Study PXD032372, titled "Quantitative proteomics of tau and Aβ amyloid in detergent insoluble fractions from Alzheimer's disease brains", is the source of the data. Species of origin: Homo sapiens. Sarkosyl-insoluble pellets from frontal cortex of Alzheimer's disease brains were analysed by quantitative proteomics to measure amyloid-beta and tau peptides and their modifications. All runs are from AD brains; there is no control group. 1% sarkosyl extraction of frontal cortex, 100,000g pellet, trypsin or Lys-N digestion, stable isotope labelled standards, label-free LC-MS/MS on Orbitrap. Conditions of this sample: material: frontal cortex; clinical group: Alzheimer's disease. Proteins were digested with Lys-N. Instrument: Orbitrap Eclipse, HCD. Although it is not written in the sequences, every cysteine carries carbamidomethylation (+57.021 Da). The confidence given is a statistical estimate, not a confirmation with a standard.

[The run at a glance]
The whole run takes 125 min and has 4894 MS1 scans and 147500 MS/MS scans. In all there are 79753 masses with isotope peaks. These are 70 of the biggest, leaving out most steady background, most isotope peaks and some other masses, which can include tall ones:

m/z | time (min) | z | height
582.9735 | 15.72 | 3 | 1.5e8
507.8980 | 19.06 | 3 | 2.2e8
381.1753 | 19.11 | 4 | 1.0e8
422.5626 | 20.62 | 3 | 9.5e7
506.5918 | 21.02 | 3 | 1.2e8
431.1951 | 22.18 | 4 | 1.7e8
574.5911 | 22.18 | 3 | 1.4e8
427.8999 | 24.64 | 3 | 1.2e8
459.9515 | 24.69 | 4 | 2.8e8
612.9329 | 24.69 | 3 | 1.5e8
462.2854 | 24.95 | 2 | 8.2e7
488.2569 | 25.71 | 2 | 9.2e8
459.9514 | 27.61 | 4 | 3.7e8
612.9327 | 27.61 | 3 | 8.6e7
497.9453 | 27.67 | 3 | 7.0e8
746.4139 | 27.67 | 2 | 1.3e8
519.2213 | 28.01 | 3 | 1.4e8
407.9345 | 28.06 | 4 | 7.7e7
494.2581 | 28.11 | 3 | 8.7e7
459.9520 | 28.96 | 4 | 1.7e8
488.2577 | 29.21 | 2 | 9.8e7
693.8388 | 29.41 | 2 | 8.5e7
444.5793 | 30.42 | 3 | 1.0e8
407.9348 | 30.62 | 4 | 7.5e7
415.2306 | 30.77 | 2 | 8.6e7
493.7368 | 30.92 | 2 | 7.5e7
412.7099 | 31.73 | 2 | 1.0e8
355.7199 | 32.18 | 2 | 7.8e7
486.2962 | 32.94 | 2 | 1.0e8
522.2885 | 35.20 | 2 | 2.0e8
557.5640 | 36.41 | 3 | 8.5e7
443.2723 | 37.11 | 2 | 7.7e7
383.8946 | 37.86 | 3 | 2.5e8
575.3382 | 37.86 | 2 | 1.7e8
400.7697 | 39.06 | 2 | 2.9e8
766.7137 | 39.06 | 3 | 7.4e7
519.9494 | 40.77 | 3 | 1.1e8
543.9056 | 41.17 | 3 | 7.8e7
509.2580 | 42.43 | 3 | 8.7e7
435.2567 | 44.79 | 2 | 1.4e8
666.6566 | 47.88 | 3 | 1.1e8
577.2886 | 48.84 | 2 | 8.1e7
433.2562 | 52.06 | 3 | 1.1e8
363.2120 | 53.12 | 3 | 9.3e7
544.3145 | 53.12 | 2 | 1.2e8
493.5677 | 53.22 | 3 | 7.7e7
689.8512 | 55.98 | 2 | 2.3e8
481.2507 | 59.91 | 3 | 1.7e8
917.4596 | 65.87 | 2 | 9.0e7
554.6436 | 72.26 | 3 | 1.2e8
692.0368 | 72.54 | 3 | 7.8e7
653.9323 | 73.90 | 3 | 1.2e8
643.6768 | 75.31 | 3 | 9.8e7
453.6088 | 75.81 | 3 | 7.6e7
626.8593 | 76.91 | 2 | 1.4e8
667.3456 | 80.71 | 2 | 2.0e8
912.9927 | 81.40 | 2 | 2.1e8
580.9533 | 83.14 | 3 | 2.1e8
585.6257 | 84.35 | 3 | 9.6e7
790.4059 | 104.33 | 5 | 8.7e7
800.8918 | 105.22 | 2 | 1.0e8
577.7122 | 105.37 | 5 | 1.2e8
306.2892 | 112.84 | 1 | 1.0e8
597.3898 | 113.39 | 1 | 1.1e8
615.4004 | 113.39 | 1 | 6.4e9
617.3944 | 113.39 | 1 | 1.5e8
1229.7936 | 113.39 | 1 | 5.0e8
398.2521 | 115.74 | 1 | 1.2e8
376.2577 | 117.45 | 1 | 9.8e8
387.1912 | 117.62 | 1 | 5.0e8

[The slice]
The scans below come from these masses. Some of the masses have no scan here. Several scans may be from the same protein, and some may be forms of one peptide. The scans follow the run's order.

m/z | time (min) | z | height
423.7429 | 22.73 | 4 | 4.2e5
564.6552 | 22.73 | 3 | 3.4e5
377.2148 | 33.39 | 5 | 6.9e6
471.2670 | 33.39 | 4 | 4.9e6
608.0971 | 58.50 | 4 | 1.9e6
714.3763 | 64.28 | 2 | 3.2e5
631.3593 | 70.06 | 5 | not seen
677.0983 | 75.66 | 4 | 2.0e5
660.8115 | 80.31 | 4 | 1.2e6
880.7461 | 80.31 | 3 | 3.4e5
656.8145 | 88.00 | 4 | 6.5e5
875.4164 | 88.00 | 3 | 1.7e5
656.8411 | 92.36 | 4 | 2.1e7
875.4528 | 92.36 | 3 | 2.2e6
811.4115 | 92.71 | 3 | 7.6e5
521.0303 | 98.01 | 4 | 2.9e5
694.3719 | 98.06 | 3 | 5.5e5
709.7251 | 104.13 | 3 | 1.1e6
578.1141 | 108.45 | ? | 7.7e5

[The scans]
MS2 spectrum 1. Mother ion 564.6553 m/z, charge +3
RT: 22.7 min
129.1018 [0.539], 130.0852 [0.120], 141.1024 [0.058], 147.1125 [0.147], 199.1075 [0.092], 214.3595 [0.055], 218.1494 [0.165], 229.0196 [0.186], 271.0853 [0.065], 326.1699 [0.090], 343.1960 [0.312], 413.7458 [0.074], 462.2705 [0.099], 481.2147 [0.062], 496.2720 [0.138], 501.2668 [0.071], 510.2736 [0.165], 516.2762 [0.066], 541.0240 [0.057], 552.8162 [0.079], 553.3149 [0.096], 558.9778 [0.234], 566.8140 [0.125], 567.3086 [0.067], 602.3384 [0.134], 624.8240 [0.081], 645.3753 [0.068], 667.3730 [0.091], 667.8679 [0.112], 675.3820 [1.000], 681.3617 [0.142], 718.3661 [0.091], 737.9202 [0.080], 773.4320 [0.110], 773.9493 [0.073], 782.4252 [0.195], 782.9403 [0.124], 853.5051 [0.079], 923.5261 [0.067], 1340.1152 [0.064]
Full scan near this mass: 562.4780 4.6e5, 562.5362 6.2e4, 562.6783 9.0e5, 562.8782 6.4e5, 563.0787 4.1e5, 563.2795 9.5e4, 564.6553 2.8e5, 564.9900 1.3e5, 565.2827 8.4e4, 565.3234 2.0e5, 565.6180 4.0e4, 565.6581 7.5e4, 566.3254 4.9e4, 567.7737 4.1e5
Ions assigned:
y1 +K 147.1125
y2 +A 218.1494
y8 853.5051
y12(2+) 675.3820
y14(2+) +VD 782.4252
b3 +KVD 343.1960
b11(2+) 624.8240
b12(2+) +L 681.3617
b13(2+) +L 737.9202
b14(2+) +A 773.4320
y1-H2O 129.1018
y1-NH3 130.0852
b3-NH3 326.1699
precursor-NH3(3+) 558.9778
Shortlist:
- KVDPRKDAHSNLLAK (high)
Source protein: Protein NipSnap homolog 2 (NIPSNAP2, O75323)

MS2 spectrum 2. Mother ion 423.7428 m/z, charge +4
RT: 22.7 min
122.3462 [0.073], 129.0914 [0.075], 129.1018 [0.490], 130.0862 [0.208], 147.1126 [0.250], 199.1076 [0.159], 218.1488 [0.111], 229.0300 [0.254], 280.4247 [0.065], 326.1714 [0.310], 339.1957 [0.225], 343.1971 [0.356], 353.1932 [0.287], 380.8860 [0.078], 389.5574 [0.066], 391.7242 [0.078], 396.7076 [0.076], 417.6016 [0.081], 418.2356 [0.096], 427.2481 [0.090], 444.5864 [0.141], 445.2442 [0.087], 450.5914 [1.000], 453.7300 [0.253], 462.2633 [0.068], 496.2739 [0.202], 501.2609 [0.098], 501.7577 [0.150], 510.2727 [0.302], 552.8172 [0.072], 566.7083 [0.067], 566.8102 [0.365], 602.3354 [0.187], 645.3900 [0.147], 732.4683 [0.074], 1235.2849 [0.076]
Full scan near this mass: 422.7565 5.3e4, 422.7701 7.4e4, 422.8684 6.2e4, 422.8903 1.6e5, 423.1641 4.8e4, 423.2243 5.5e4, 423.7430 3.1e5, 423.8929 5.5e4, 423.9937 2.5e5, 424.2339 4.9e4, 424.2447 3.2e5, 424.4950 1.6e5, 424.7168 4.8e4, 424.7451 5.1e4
Same neutral mass as scan 1, at another charge and at about the same time. The peaks in common include scan 1's b3, y1 and y2.
Ions assigned:
y1 +K 147.1126
y2 +A 218.1488
y6 645.3900
y7(2+) +H 391.7242
y8(2+) +A 427.2481
y11(3+) +RKD 418.2356
y12(3+) +P 450.5914
b3 +KVD 343.1971
y1-H2O 129.1018
y1-NH3 130.0862
b3-NH3 326.1714
Shortlist:
- KVDPRKDAHSNLLAK (high)
Source protein: Protein NipSnap homolog 2 (NIPSNAP2, O75323)

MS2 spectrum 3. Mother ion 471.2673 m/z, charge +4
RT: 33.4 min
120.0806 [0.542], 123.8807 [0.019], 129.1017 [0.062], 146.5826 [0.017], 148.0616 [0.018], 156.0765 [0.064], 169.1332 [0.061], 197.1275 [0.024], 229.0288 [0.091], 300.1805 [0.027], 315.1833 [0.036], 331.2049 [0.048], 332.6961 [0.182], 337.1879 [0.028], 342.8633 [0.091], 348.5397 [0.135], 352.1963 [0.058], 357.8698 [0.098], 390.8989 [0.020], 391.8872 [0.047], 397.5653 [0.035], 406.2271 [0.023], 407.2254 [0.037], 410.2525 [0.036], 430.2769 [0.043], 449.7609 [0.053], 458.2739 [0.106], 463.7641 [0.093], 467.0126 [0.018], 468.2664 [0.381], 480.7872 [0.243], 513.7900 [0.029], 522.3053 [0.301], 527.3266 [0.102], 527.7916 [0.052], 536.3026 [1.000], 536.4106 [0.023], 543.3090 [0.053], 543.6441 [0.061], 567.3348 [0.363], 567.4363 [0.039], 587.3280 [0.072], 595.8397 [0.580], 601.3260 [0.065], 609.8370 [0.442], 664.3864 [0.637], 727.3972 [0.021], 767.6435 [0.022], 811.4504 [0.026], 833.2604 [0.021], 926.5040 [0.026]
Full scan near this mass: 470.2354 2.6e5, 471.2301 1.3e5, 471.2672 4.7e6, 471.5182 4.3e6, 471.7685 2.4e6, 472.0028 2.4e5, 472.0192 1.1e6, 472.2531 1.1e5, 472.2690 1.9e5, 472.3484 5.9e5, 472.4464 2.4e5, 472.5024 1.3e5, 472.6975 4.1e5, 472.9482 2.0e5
Ions assigned:
y1 +H 156.0765
y4 +GRV 468.2664
y5 +V 567.3348
y6 +P 664.3864
y6(2+) 332.6961
y7 +F 811.4504
y7(2+) 406.2271
b9(3+) 315.1833
b10(2+) +Q 536.3026
b10(3+) 357.8698
b11(2+) +F 609.8370
b15(3+) 543.3090
b9-NH3 926.5040
b9-NH3(2+) 463.7641
b10-NH3(2+) 527.7916
b11-NH3(2+) 601.3260
b14-H2O(2+) 727.3972
precursor-NH3(4+) 467.0126
int PV-CO 169.1332
int PV 197.1275
int PVGR 410.2525
Imm-F 120.0806
b15(3+) iso1 543.6441
Shortlist:
- KSRSSRAGLQFPVGRVH (fairly high)
Source protein: Histone H2A type 2-A (H2AC18, Q6FI13) (or a close relative)

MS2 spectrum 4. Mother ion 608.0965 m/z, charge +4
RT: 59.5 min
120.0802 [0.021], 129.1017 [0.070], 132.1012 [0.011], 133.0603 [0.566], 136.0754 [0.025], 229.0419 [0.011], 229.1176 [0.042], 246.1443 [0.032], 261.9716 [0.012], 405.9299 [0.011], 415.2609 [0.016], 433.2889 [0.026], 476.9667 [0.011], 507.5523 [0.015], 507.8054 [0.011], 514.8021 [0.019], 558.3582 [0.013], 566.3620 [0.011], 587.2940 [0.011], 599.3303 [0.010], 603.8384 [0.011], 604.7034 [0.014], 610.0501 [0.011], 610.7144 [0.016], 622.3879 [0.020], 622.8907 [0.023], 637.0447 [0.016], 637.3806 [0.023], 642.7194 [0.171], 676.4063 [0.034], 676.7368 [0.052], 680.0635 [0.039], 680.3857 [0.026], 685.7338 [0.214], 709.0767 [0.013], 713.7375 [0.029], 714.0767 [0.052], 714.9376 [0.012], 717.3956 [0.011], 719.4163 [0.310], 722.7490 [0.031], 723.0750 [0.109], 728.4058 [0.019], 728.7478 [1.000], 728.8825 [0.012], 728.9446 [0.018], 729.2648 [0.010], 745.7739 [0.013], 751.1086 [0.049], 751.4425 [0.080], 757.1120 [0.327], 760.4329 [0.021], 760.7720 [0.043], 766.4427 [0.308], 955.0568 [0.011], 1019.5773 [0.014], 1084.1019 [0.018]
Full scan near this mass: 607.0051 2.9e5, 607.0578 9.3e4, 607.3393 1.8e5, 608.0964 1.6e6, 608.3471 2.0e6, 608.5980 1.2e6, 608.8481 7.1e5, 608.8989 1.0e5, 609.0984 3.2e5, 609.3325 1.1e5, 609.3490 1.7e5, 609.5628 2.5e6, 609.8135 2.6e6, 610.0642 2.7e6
Ions assigned:
y1 +N 133.0603
y2 +L 246.1443
b7(2+) 433.2889
b9(2+) +HL 558.3582
b10(2+) +Q 622.3879
b10(3+) 415.2609
b14(3+) 566.3620
b16(3+) +ND 642.7194
b17(3+) +E 685.7338
b18(3+) +E 728.7478
b19(3+) +L 766.4427
y2-NH3 229.1176
b16-NH3(2+) 955.0568
b17-NH3(2+) 1019.5773
b18-NH3(2+) 1084.1019
precursor-NH3(4+) 603.8384
b10(2+) iso1 622.8907
Shortlist:
- KTRIIPRHLQLAIRNDEELN (fairly high)
Source protein: Histone H2A type 2-A (H2AC18, Q6FI13) (or a close relative)

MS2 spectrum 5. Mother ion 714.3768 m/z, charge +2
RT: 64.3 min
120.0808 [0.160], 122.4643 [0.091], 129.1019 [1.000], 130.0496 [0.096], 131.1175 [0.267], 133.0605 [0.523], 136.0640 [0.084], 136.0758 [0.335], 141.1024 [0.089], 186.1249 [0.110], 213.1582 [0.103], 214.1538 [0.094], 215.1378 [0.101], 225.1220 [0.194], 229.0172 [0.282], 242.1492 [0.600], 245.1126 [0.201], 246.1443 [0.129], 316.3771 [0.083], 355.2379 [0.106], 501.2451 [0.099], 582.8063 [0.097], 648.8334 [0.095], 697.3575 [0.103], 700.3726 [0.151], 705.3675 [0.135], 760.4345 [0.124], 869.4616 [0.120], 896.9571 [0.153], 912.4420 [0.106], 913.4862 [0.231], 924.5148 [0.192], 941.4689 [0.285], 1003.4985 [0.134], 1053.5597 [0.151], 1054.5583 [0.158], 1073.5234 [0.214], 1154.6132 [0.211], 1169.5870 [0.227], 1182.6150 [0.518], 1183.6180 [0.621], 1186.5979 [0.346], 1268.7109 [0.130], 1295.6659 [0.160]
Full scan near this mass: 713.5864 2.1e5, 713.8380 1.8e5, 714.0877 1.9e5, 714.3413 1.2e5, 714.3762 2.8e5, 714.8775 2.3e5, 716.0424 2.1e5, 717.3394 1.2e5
Ions assigned:
y1 +N 133.0605
y2 +L 246.1443
y9 1073.5234
y10 +L 1186.5979
b2 +LQ 242.1492
b3 +L 355.2379
b8 924.5148
b9 +E 1053.5597
b10 +E 1182.6150
y10-NH3 1169.5870
y11-H2O(2+) 648.8334
b2-NH3 225.1220
b10-H2O(2+) 582.8063
a2 214.1538
a10 1154.6132
precursor-H2O(2+) 705.3675
b9 iso1 1054.5583
b10 iso1 1183.6180
Shortlist:
- LQLAIRNDEELN (high)
Source protein: Histone H2A type 2-A (H2AC18, Q6FI13) (or a close relative)

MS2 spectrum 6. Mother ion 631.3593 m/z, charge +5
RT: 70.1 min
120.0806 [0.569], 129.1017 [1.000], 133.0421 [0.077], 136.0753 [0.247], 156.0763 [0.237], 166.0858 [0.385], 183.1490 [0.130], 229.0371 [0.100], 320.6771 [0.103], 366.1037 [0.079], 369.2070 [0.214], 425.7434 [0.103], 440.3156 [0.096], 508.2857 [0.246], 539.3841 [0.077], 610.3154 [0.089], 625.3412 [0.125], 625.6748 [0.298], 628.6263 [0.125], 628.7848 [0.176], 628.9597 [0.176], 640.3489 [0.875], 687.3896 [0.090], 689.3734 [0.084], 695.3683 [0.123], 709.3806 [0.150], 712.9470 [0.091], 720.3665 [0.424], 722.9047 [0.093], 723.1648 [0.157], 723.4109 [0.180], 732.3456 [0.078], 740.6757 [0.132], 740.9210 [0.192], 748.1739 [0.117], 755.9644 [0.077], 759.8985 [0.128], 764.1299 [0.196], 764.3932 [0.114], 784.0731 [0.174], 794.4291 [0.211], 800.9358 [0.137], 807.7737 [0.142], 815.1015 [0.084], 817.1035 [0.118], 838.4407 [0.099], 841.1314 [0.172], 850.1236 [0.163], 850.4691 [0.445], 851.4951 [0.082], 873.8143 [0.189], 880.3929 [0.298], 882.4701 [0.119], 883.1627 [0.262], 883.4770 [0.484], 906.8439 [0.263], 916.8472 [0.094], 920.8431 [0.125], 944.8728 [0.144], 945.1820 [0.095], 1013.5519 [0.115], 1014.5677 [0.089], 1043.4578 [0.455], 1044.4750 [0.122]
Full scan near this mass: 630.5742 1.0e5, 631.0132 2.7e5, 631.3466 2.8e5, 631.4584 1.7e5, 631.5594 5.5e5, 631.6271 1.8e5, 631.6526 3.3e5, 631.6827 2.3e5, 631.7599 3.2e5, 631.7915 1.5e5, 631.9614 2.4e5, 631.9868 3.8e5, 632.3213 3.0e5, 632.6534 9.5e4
Ions assigned: no ion series assigned
Shortlist: no confident match

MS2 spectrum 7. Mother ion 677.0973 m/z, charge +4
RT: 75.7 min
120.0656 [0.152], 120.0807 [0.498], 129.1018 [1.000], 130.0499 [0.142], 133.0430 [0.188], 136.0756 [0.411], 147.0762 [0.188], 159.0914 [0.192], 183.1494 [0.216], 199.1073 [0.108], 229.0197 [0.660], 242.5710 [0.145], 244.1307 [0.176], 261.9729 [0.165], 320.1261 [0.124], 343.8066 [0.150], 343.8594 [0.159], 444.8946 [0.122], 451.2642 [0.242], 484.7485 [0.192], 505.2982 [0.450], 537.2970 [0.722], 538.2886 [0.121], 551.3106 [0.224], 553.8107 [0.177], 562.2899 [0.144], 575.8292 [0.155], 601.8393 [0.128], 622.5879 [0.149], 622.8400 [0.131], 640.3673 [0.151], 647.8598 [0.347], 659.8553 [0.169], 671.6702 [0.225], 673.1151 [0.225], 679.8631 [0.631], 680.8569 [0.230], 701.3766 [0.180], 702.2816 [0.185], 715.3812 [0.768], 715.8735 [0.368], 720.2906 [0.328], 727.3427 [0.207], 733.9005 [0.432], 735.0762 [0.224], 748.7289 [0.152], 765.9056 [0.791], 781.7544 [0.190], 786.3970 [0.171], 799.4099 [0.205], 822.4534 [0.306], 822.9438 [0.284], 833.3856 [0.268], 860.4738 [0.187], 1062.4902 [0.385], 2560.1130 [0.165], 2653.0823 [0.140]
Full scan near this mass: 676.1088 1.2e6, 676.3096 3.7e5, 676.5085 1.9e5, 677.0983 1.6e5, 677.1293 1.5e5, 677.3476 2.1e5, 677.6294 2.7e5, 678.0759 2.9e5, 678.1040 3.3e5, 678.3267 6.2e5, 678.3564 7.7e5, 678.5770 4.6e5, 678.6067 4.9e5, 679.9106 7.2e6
Ions assigned:
y1 +T 120.0656
y9(2+) 537.2970
y12(2+) +GLD 679.8631
y13(2+) +A 715.3812
y14(2+) +T 765.9056
y15(2+) +I 822.4534
b7 720.2906
b8 +L 833.3856
b10 +TQ 1062.4902
y9-CH4SO(2+) 505.2982
y12-CH4SO(2+) 647.8598
b7-H2O 702.2816
Imm-C(cam) 133.0430
Shortlist:
- KACGDSTLTQITAGLDPVGRIQM(ox)RT (fairly high)
Source protein: Guanine nucleotide-binding protein G(I)/G(S)/G(T) subunit beta-2 (GNB2, P62879)

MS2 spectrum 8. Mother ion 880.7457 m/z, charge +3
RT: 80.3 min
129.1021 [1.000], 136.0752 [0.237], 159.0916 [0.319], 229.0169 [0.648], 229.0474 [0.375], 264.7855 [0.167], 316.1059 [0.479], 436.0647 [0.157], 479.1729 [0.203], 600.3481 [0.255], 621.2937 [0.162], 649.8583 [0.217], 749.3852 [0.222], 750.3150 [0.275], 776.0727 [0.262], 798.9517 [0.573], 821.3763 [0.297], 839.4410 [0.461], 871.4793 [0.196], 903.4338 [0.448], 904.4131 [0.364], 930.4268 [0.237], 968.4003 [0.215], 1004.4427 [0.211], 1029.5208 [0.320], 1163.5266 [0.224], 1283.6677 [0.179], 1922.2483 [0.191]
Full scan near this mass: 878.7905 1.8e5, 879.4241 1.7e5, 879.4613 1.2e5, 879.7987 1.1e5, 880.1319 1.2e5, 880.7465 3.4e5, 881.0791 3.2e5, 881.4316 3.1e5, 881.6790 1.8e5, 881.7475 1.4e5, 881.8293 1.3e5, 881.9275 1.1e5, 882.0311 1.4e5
Ions assigned:
y2 +HC 316.1059
y3 +Y 479.1729
y6 +TGL 750.3150
y7 +A 821.3763
y8 +M(ox) 968.4003
b8 871.4793
b12(2+) 649.8583
Imm-Y 136.0752
Imm-W 159.0916
Shortlist:
- KLDELGSKGLWADCVM(ox)ATGLYHC (fairly high)
Source protein: Claudin-11 (CLDN11, O75508)

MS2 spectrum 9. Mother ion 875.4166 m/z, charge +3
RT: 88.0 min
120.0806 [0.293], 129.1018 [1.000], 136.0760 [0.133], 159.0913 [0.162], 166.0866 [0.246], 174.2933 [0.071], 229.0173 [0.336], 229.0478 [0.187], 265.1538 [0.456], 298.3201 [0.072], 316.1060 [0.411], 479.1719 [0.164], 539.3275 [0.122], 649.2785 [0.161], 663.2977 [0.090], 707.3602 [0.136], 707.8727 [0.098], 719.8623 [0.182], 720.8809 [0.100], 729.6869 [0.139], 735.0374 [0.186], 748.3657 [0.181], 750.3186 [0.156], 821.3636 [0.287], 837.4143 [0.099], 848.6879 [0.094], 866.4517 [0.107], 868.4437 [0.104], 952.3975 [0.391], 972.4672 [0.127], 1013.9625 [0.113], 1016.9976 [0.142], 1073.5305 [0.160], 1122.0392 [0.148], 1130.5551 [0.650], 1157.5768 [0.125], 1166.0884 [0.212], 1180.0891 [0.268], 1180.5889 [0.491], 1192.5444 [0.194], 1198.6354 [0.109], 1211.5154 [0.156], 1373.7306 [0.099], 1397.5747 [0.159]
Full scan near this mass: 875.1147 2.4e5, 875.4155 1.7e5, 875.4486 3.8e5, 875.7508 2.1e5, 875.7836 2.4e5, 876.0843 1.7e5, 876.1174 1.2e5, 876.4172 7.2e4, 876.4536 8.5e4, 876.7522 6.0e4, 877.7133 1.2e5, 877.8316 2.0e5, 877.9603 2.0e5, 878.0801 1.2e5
Against scan 8, this peptide measures about 15.99 Da lighter. Shared peaks include scan 8's y2, y3, y6 and y7. Moved by the same mass: that scan's y8 to 952.3975.
Ions assigned:
y2 +HC 316.1060
y3 +Y 479.1719
y5 +GL 649.2785
y6 +T 750.3186
y7 +A 821.3636
y8 +M 952.3975
y10 +CV 1211.5154
y12 +AD 1397.5747
b13(2+) 707.3602
b19(2+) 1016.9976
b20(2+) +L 1073.5305
Imm-Y 136.0760
Imm-W 159.0913
Shortlist:
- KLDELGSKGLWADCVMATGLYHC (fairly high)
Source protein: Claudin-11 (CLDN11, O75508)

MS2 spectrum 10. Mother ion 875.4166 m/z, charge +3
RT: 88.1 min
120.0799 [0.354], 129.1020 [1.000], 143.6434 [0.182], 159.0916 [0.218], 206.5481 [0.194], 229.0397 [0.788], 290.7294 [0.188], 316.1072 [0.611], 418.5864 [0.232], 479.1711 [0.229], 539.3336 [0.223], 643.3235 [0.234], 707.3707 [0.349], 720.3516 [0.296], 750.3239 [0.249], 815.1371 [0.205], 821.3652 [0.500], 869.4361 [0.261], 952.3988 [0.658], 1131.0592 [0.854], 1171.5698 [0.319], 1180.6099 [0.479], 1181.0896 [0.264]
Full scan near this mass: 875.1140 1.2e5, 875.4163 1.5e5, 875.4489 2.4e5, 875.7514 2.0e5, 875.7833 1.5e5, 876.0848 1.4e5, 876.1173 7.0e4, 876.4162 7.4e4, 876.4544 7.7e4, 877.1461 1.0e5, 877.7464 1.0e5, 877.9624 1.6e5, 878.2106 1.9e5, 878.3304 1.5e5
The same precursor as scan 9 and at about the same time. Shared peaks include scan 9's b13(2+), y2, y3, y6, y7 and y8.
Ions assigned:
y2 +HC 316.1072
y3 +Y 479.1711
y6 +TGL 750.3239
y7 +A 821.3652
y8 +M 952.3988
b13(2+) 707.3707
Imm-W 159.0916
Shortlist:
- KLDELGSKGLWADCVMATGLYHC (fairly high)
Source protein: Claudin-11 (CLDN11, O75508)

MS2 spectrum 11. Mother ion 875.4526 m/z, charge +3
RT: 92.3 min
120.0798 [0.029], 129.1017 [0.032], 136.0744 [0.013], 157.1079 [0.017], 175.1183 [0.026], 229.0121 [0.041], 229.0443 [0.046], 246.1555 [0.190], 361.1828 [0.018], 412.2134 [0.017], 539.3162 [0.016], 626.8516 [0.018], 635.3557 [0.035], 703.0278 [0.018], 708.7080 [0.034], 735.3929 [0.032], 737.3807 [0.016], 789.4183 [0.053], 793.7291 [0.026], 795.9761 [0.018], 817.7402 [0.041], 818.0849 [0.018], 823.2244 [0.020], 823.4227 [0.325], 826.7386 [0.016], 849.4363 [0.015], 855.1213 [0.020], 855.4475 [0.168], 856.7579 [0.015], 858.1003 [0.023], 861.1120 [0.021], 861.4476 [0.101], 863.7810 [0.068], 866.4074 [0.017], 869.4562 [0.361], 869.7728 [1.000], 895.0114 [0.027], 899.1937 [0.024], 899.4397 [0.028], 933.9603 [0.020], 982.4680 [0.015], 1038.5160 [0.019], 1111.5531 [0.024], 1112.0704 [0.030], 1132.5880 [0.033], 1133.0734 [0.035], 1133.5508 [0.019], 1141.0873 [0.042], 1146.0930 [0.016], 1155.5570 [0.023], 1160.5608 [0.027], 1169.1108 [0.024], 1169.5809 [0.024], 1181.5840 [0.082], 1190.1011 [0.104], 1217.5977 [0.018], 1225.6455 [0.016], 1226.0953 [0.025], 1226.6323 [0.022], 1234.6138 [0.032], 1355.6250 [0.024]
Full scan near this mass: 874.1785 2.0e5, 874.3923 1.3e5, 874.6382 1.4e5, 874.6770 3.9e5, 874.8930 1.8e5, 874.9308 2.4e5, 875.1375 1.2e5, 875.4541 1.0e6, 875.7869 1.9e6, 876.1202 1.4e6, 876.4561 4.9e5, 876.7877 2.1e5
Ions assigned:
y1 +R 175.1183
y2 +A 246.1555
y3 +D 361.1828
y10(2+) 635.3557
y12(2+) +AE 735.3929
y19(3+) 789.4183
b9 1155.5570
b11 +AE 1355.6250
b15(2+) 933.9603
b18(2+) +QIR 1132.5880
b19(2+) +D 1190.1011
y1-H2O 157.1079
y7-NH3 855.4475
y10-NH3(2+) 626.8516
b19-NH3(2+) 1181.5840
precursor-H2O(3+) 869.4562
precursor-NH3(3+) 869.7728
Shortlist:
- (ac)-SELEQLRQEAEQLRNQIRDAR (fairly high)
Source protein: Guanine nucleotide-binding protein G(I)/G(S)/G(T) subunit beta-2 (GNB2, P62879)

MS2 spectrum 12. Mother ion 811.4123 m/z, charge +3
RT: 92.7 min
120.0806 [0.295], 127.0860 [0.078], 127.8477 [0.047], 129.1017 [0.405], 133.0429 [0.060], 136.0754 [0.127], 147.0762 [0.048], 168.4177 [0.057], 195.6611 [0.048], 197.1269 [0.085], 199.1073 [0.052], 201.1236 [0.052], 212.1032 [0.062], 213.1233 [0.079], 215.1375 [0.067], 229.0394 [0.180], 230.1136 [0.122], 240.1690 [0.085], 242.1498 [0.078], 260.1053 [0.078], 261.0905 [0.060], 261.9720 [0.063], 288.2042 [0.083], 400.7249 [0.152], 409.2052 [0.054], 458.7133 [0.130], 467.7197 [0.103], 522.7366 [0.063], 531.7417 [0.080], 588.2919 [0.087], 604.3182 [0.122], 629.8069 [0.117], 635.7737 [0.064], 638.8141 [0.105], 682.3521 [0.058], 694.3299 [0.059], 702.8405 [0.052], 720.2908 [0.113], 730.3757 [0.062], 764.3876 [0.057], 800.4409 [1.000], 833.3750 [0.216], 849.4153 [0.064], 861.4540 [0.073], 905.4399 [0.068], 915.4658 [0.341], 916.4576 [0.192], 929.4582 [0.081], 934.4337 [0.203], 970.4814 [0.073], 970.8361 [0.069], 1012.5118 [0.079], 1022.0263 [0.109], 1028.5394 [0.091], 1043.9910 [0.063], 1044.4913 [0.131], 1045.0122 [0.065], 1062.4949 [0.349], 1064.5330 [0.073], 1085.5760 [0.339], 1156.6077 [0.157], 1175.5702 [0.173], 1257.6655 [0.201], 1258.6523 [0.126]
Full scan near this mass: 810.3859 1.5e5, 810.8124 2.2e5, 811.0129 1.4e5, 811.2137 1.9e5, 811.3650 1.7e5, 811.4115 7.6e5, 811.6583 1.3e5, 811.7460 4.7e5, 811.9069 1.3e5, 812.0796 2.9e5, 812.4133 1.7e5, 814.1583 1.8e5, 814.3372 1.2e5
Compared with scan 7, the neutral mass is about 273.15 Da lighter. Recurring here: scan 7's b7, b8 and b10. Shifted by that mass, divided by the ion's charge: scan 7's y9(2+) to 400.7249 (y7(2+) here).
Ions assigned:
y5 604.3182
y7 +PV 800.4409
y7(2+) 400.7249
y8 +D 915.4658
y9 +L 1028.5394
y10 +G 1085.5760
y11 +A 1156.6077
y12 +T 1257.6655
b7 720.2908
b8 +L 833.3750
b9 +T 934.4337
b9(2+) 467.7197
b10 +Q 1062.4949
b10(2+) 531.7417
b11 +I 1175.5702
b11(2+) 588.2919
b12(2+) +T 638.8141
b14(2+) +AG 702.8405
y2-H2O 260.1053
y2-NH3 261.0905
b9-H2O(2+) 458.7133
b10-H2O 1044.4913
b10-H2O(2+) 522.7366
b12-H2O(2+) 629.8069
b14-NH3(2+) 694.3299
b20-H2O(2+) 1012.5118
int PV 197.1269
int TQ-H2O 212.1032
int TL 215.1375
int TQ 230.1136
int QI 242.1498
Imm-C(cam) 133.0429
Shortlist:
- KACGDSTLTQITAGLDPVGRIQM (high)
Source protein: Guanine nucleotide-binding protein G(I)/G(S)/G(T) subunit beta-2 (GNB2, P62879)

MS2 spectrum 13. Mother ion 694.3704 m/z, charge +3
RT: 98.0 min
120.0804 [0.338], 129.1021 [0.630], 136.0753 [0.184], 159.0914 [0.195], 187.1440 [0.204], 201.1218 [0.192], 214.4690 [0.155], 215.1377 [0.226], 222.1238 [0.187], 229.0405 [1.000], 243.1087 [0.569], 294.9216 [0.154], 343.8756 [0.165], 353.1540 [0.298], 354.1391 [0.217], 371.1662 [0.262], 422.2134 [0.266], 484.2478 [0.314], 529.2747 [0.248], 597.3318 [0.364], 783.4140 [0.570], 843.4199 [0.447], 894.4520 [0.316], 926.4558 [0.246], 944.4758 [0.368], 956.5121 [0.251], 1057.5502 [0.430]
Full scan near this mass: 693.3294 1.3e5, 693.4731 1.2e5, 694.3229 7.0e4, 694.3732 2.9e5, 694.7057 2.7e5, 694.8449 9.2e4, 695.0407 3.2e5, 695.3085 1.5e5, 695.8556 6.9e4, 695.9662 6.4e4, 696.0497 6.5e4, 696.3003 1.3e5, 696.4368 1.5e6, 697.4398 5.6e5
Ions assigned:
y2 +HS 243.1087
y3 +Q 371.1662
y4 +I 484.2478
y5 +L 597.3318
y6 +W 783.4140
b7 843.4199
b7(2+) 422.2134
b8 +I 956.5121
b9 +T 1057.5502
b9(2+) 529.2747
y3-H2O 353.1540
y3-NH3 354.1391
y7-NH3 894.4520
int IT-CO 187.1440
int IT 215.1377
Imm-W 159.0914
Shortlist:
- KEKDNIDITLQWLIQHS (high)
Source protein: ADP-ribosylation factor-like protein 8B (ARL8B, Q9NVJ2) (or a close relative)

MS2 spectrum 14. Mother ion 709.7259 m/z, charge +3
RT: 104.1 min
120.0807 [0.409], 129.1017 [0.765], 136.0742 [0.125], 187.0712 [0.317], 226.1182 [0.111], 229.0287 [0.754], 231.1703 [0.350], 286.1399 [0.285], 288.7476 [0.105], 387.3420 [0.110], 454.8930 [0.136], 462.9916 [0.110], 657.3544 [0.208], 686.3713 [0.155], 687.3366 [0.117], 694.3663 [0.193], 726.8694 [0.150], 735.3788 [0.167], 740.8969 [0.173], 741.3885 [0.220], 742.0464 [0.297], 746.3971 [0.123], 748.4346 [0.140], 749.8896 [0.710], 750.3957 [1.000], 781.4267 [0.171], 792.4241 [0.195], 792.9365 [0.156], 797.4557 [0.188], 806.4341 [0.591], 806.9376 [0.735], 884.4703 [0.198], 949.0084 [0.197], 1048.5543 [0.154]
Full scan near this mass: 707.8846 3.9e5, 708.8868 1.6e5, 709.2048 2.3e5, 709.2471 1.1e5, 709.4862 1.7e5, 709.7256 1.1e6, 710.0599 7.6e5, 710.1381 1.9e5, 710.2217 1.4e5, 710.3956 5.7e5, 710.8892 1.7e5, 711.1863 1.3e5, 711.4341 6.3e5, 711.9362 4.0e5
Ions assigned:
y2 +VL 231.1703
b6 687.3366
b12(2+) 657.3544
b14(2+) +GQ 749.8896
b15(2+) +I 806.4341
b17(2+) +VG 884.4703
b18(2+) +E 949.0084
y8-NH3 797.4557
b14-H2O(2+) 740.8969
b14-NH3(2+) 741.3885
int VGE 286.1399
b14(2+) iso1 750.3957
b15(2+) iso1 806.9376
Shortlist:
- KSENDLKALQSVGQIVGEVL (fairly high)
Source protein: 26S proteasome regulatory subunit 10B (PSMC6, P62333)

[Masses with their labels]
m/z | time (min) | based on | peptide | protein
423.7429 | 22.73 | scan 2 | KVDPRKDAHSNLLAK | NIPSNAP2
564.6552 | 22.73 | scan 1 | KVDPRKDAHSNLLAK | NIPSNAP2
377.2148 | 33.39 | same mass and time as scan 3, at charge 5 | KSRSSRAGLQFPVGRVH | H2AC18 (or a close relative)
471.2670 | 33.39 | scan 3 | KSRSSRAGLQFPVGRVH | H2AC18 (or a close relative)
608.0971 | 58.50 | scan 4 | KTRIIPRHLQLAIRNDEELN | H2AC18 (or a close relative)
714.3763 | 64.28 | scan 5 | LQLAIRNDEELN | H2AC18 (or a close relative)
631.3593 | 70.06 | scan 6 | no label | -
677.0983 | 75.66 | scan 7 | KACGDSTLTQITAGLDPVGRIQM(ox)RT | GNB2
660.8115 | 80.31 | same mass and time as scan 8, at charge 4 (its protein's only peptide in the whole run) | KLDELGSKGLWADCVM(ox)ATGLYHC | CLDN11 (rests on one peptide)
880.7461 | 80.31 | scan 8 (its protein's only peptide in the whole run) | KLDELGSKGLWADCVM(ox)ATGLYHC | CLDN11 (rests on one peptide)
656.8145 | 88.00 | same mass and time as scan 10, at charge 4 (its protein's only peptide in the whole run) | KLDELGSKGLWADCVMATGLYHC | CLDN11 (rests on one peptide)
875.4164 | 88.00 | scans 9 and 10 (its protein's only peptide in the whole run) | KLDELGSKGLWADCVMATGLYHC | CLDN11 (rests on one peptide)
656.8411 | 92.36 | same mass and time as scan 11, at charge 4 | (ac)-SELEQLRQEAEQLRNQIRDAR | GNB2
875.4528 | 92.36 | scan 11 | (ac)-SELEQLRQEAEQLRNQIRDAR | GNB2
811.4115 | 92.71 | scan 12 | KACGDSTLTQITAGLDPVGRIQM | GNB2
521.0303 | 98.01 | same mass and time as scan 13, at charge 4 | KEKDNIDITLQWLIQHS | ARL8B (or a close relative)
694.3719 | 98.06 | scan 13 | KEKDNIDITLQWLIQHS | ARL8B (or a close relative)
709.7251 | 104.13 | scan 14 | KSENDLKALQSVGQIVGEVL | PSMC6
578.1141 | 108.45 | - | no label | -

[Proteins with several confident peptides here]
- Scans 3, 4 and 5: 3 peptides of Histone H2A type 2-A (H2AC18, Q6FI13). These scans cover residues 16-32 and 76-95 of its 130 residues. Each could also come from a close relative.
- Scans 7, 11 and 12: 3 peptides of Guanine nucleotide-binding protein G(I)/G(S)/G(T) subunit beta-2 (GNB2, P62879). These scans cover residues 2-47 of its 340 residues.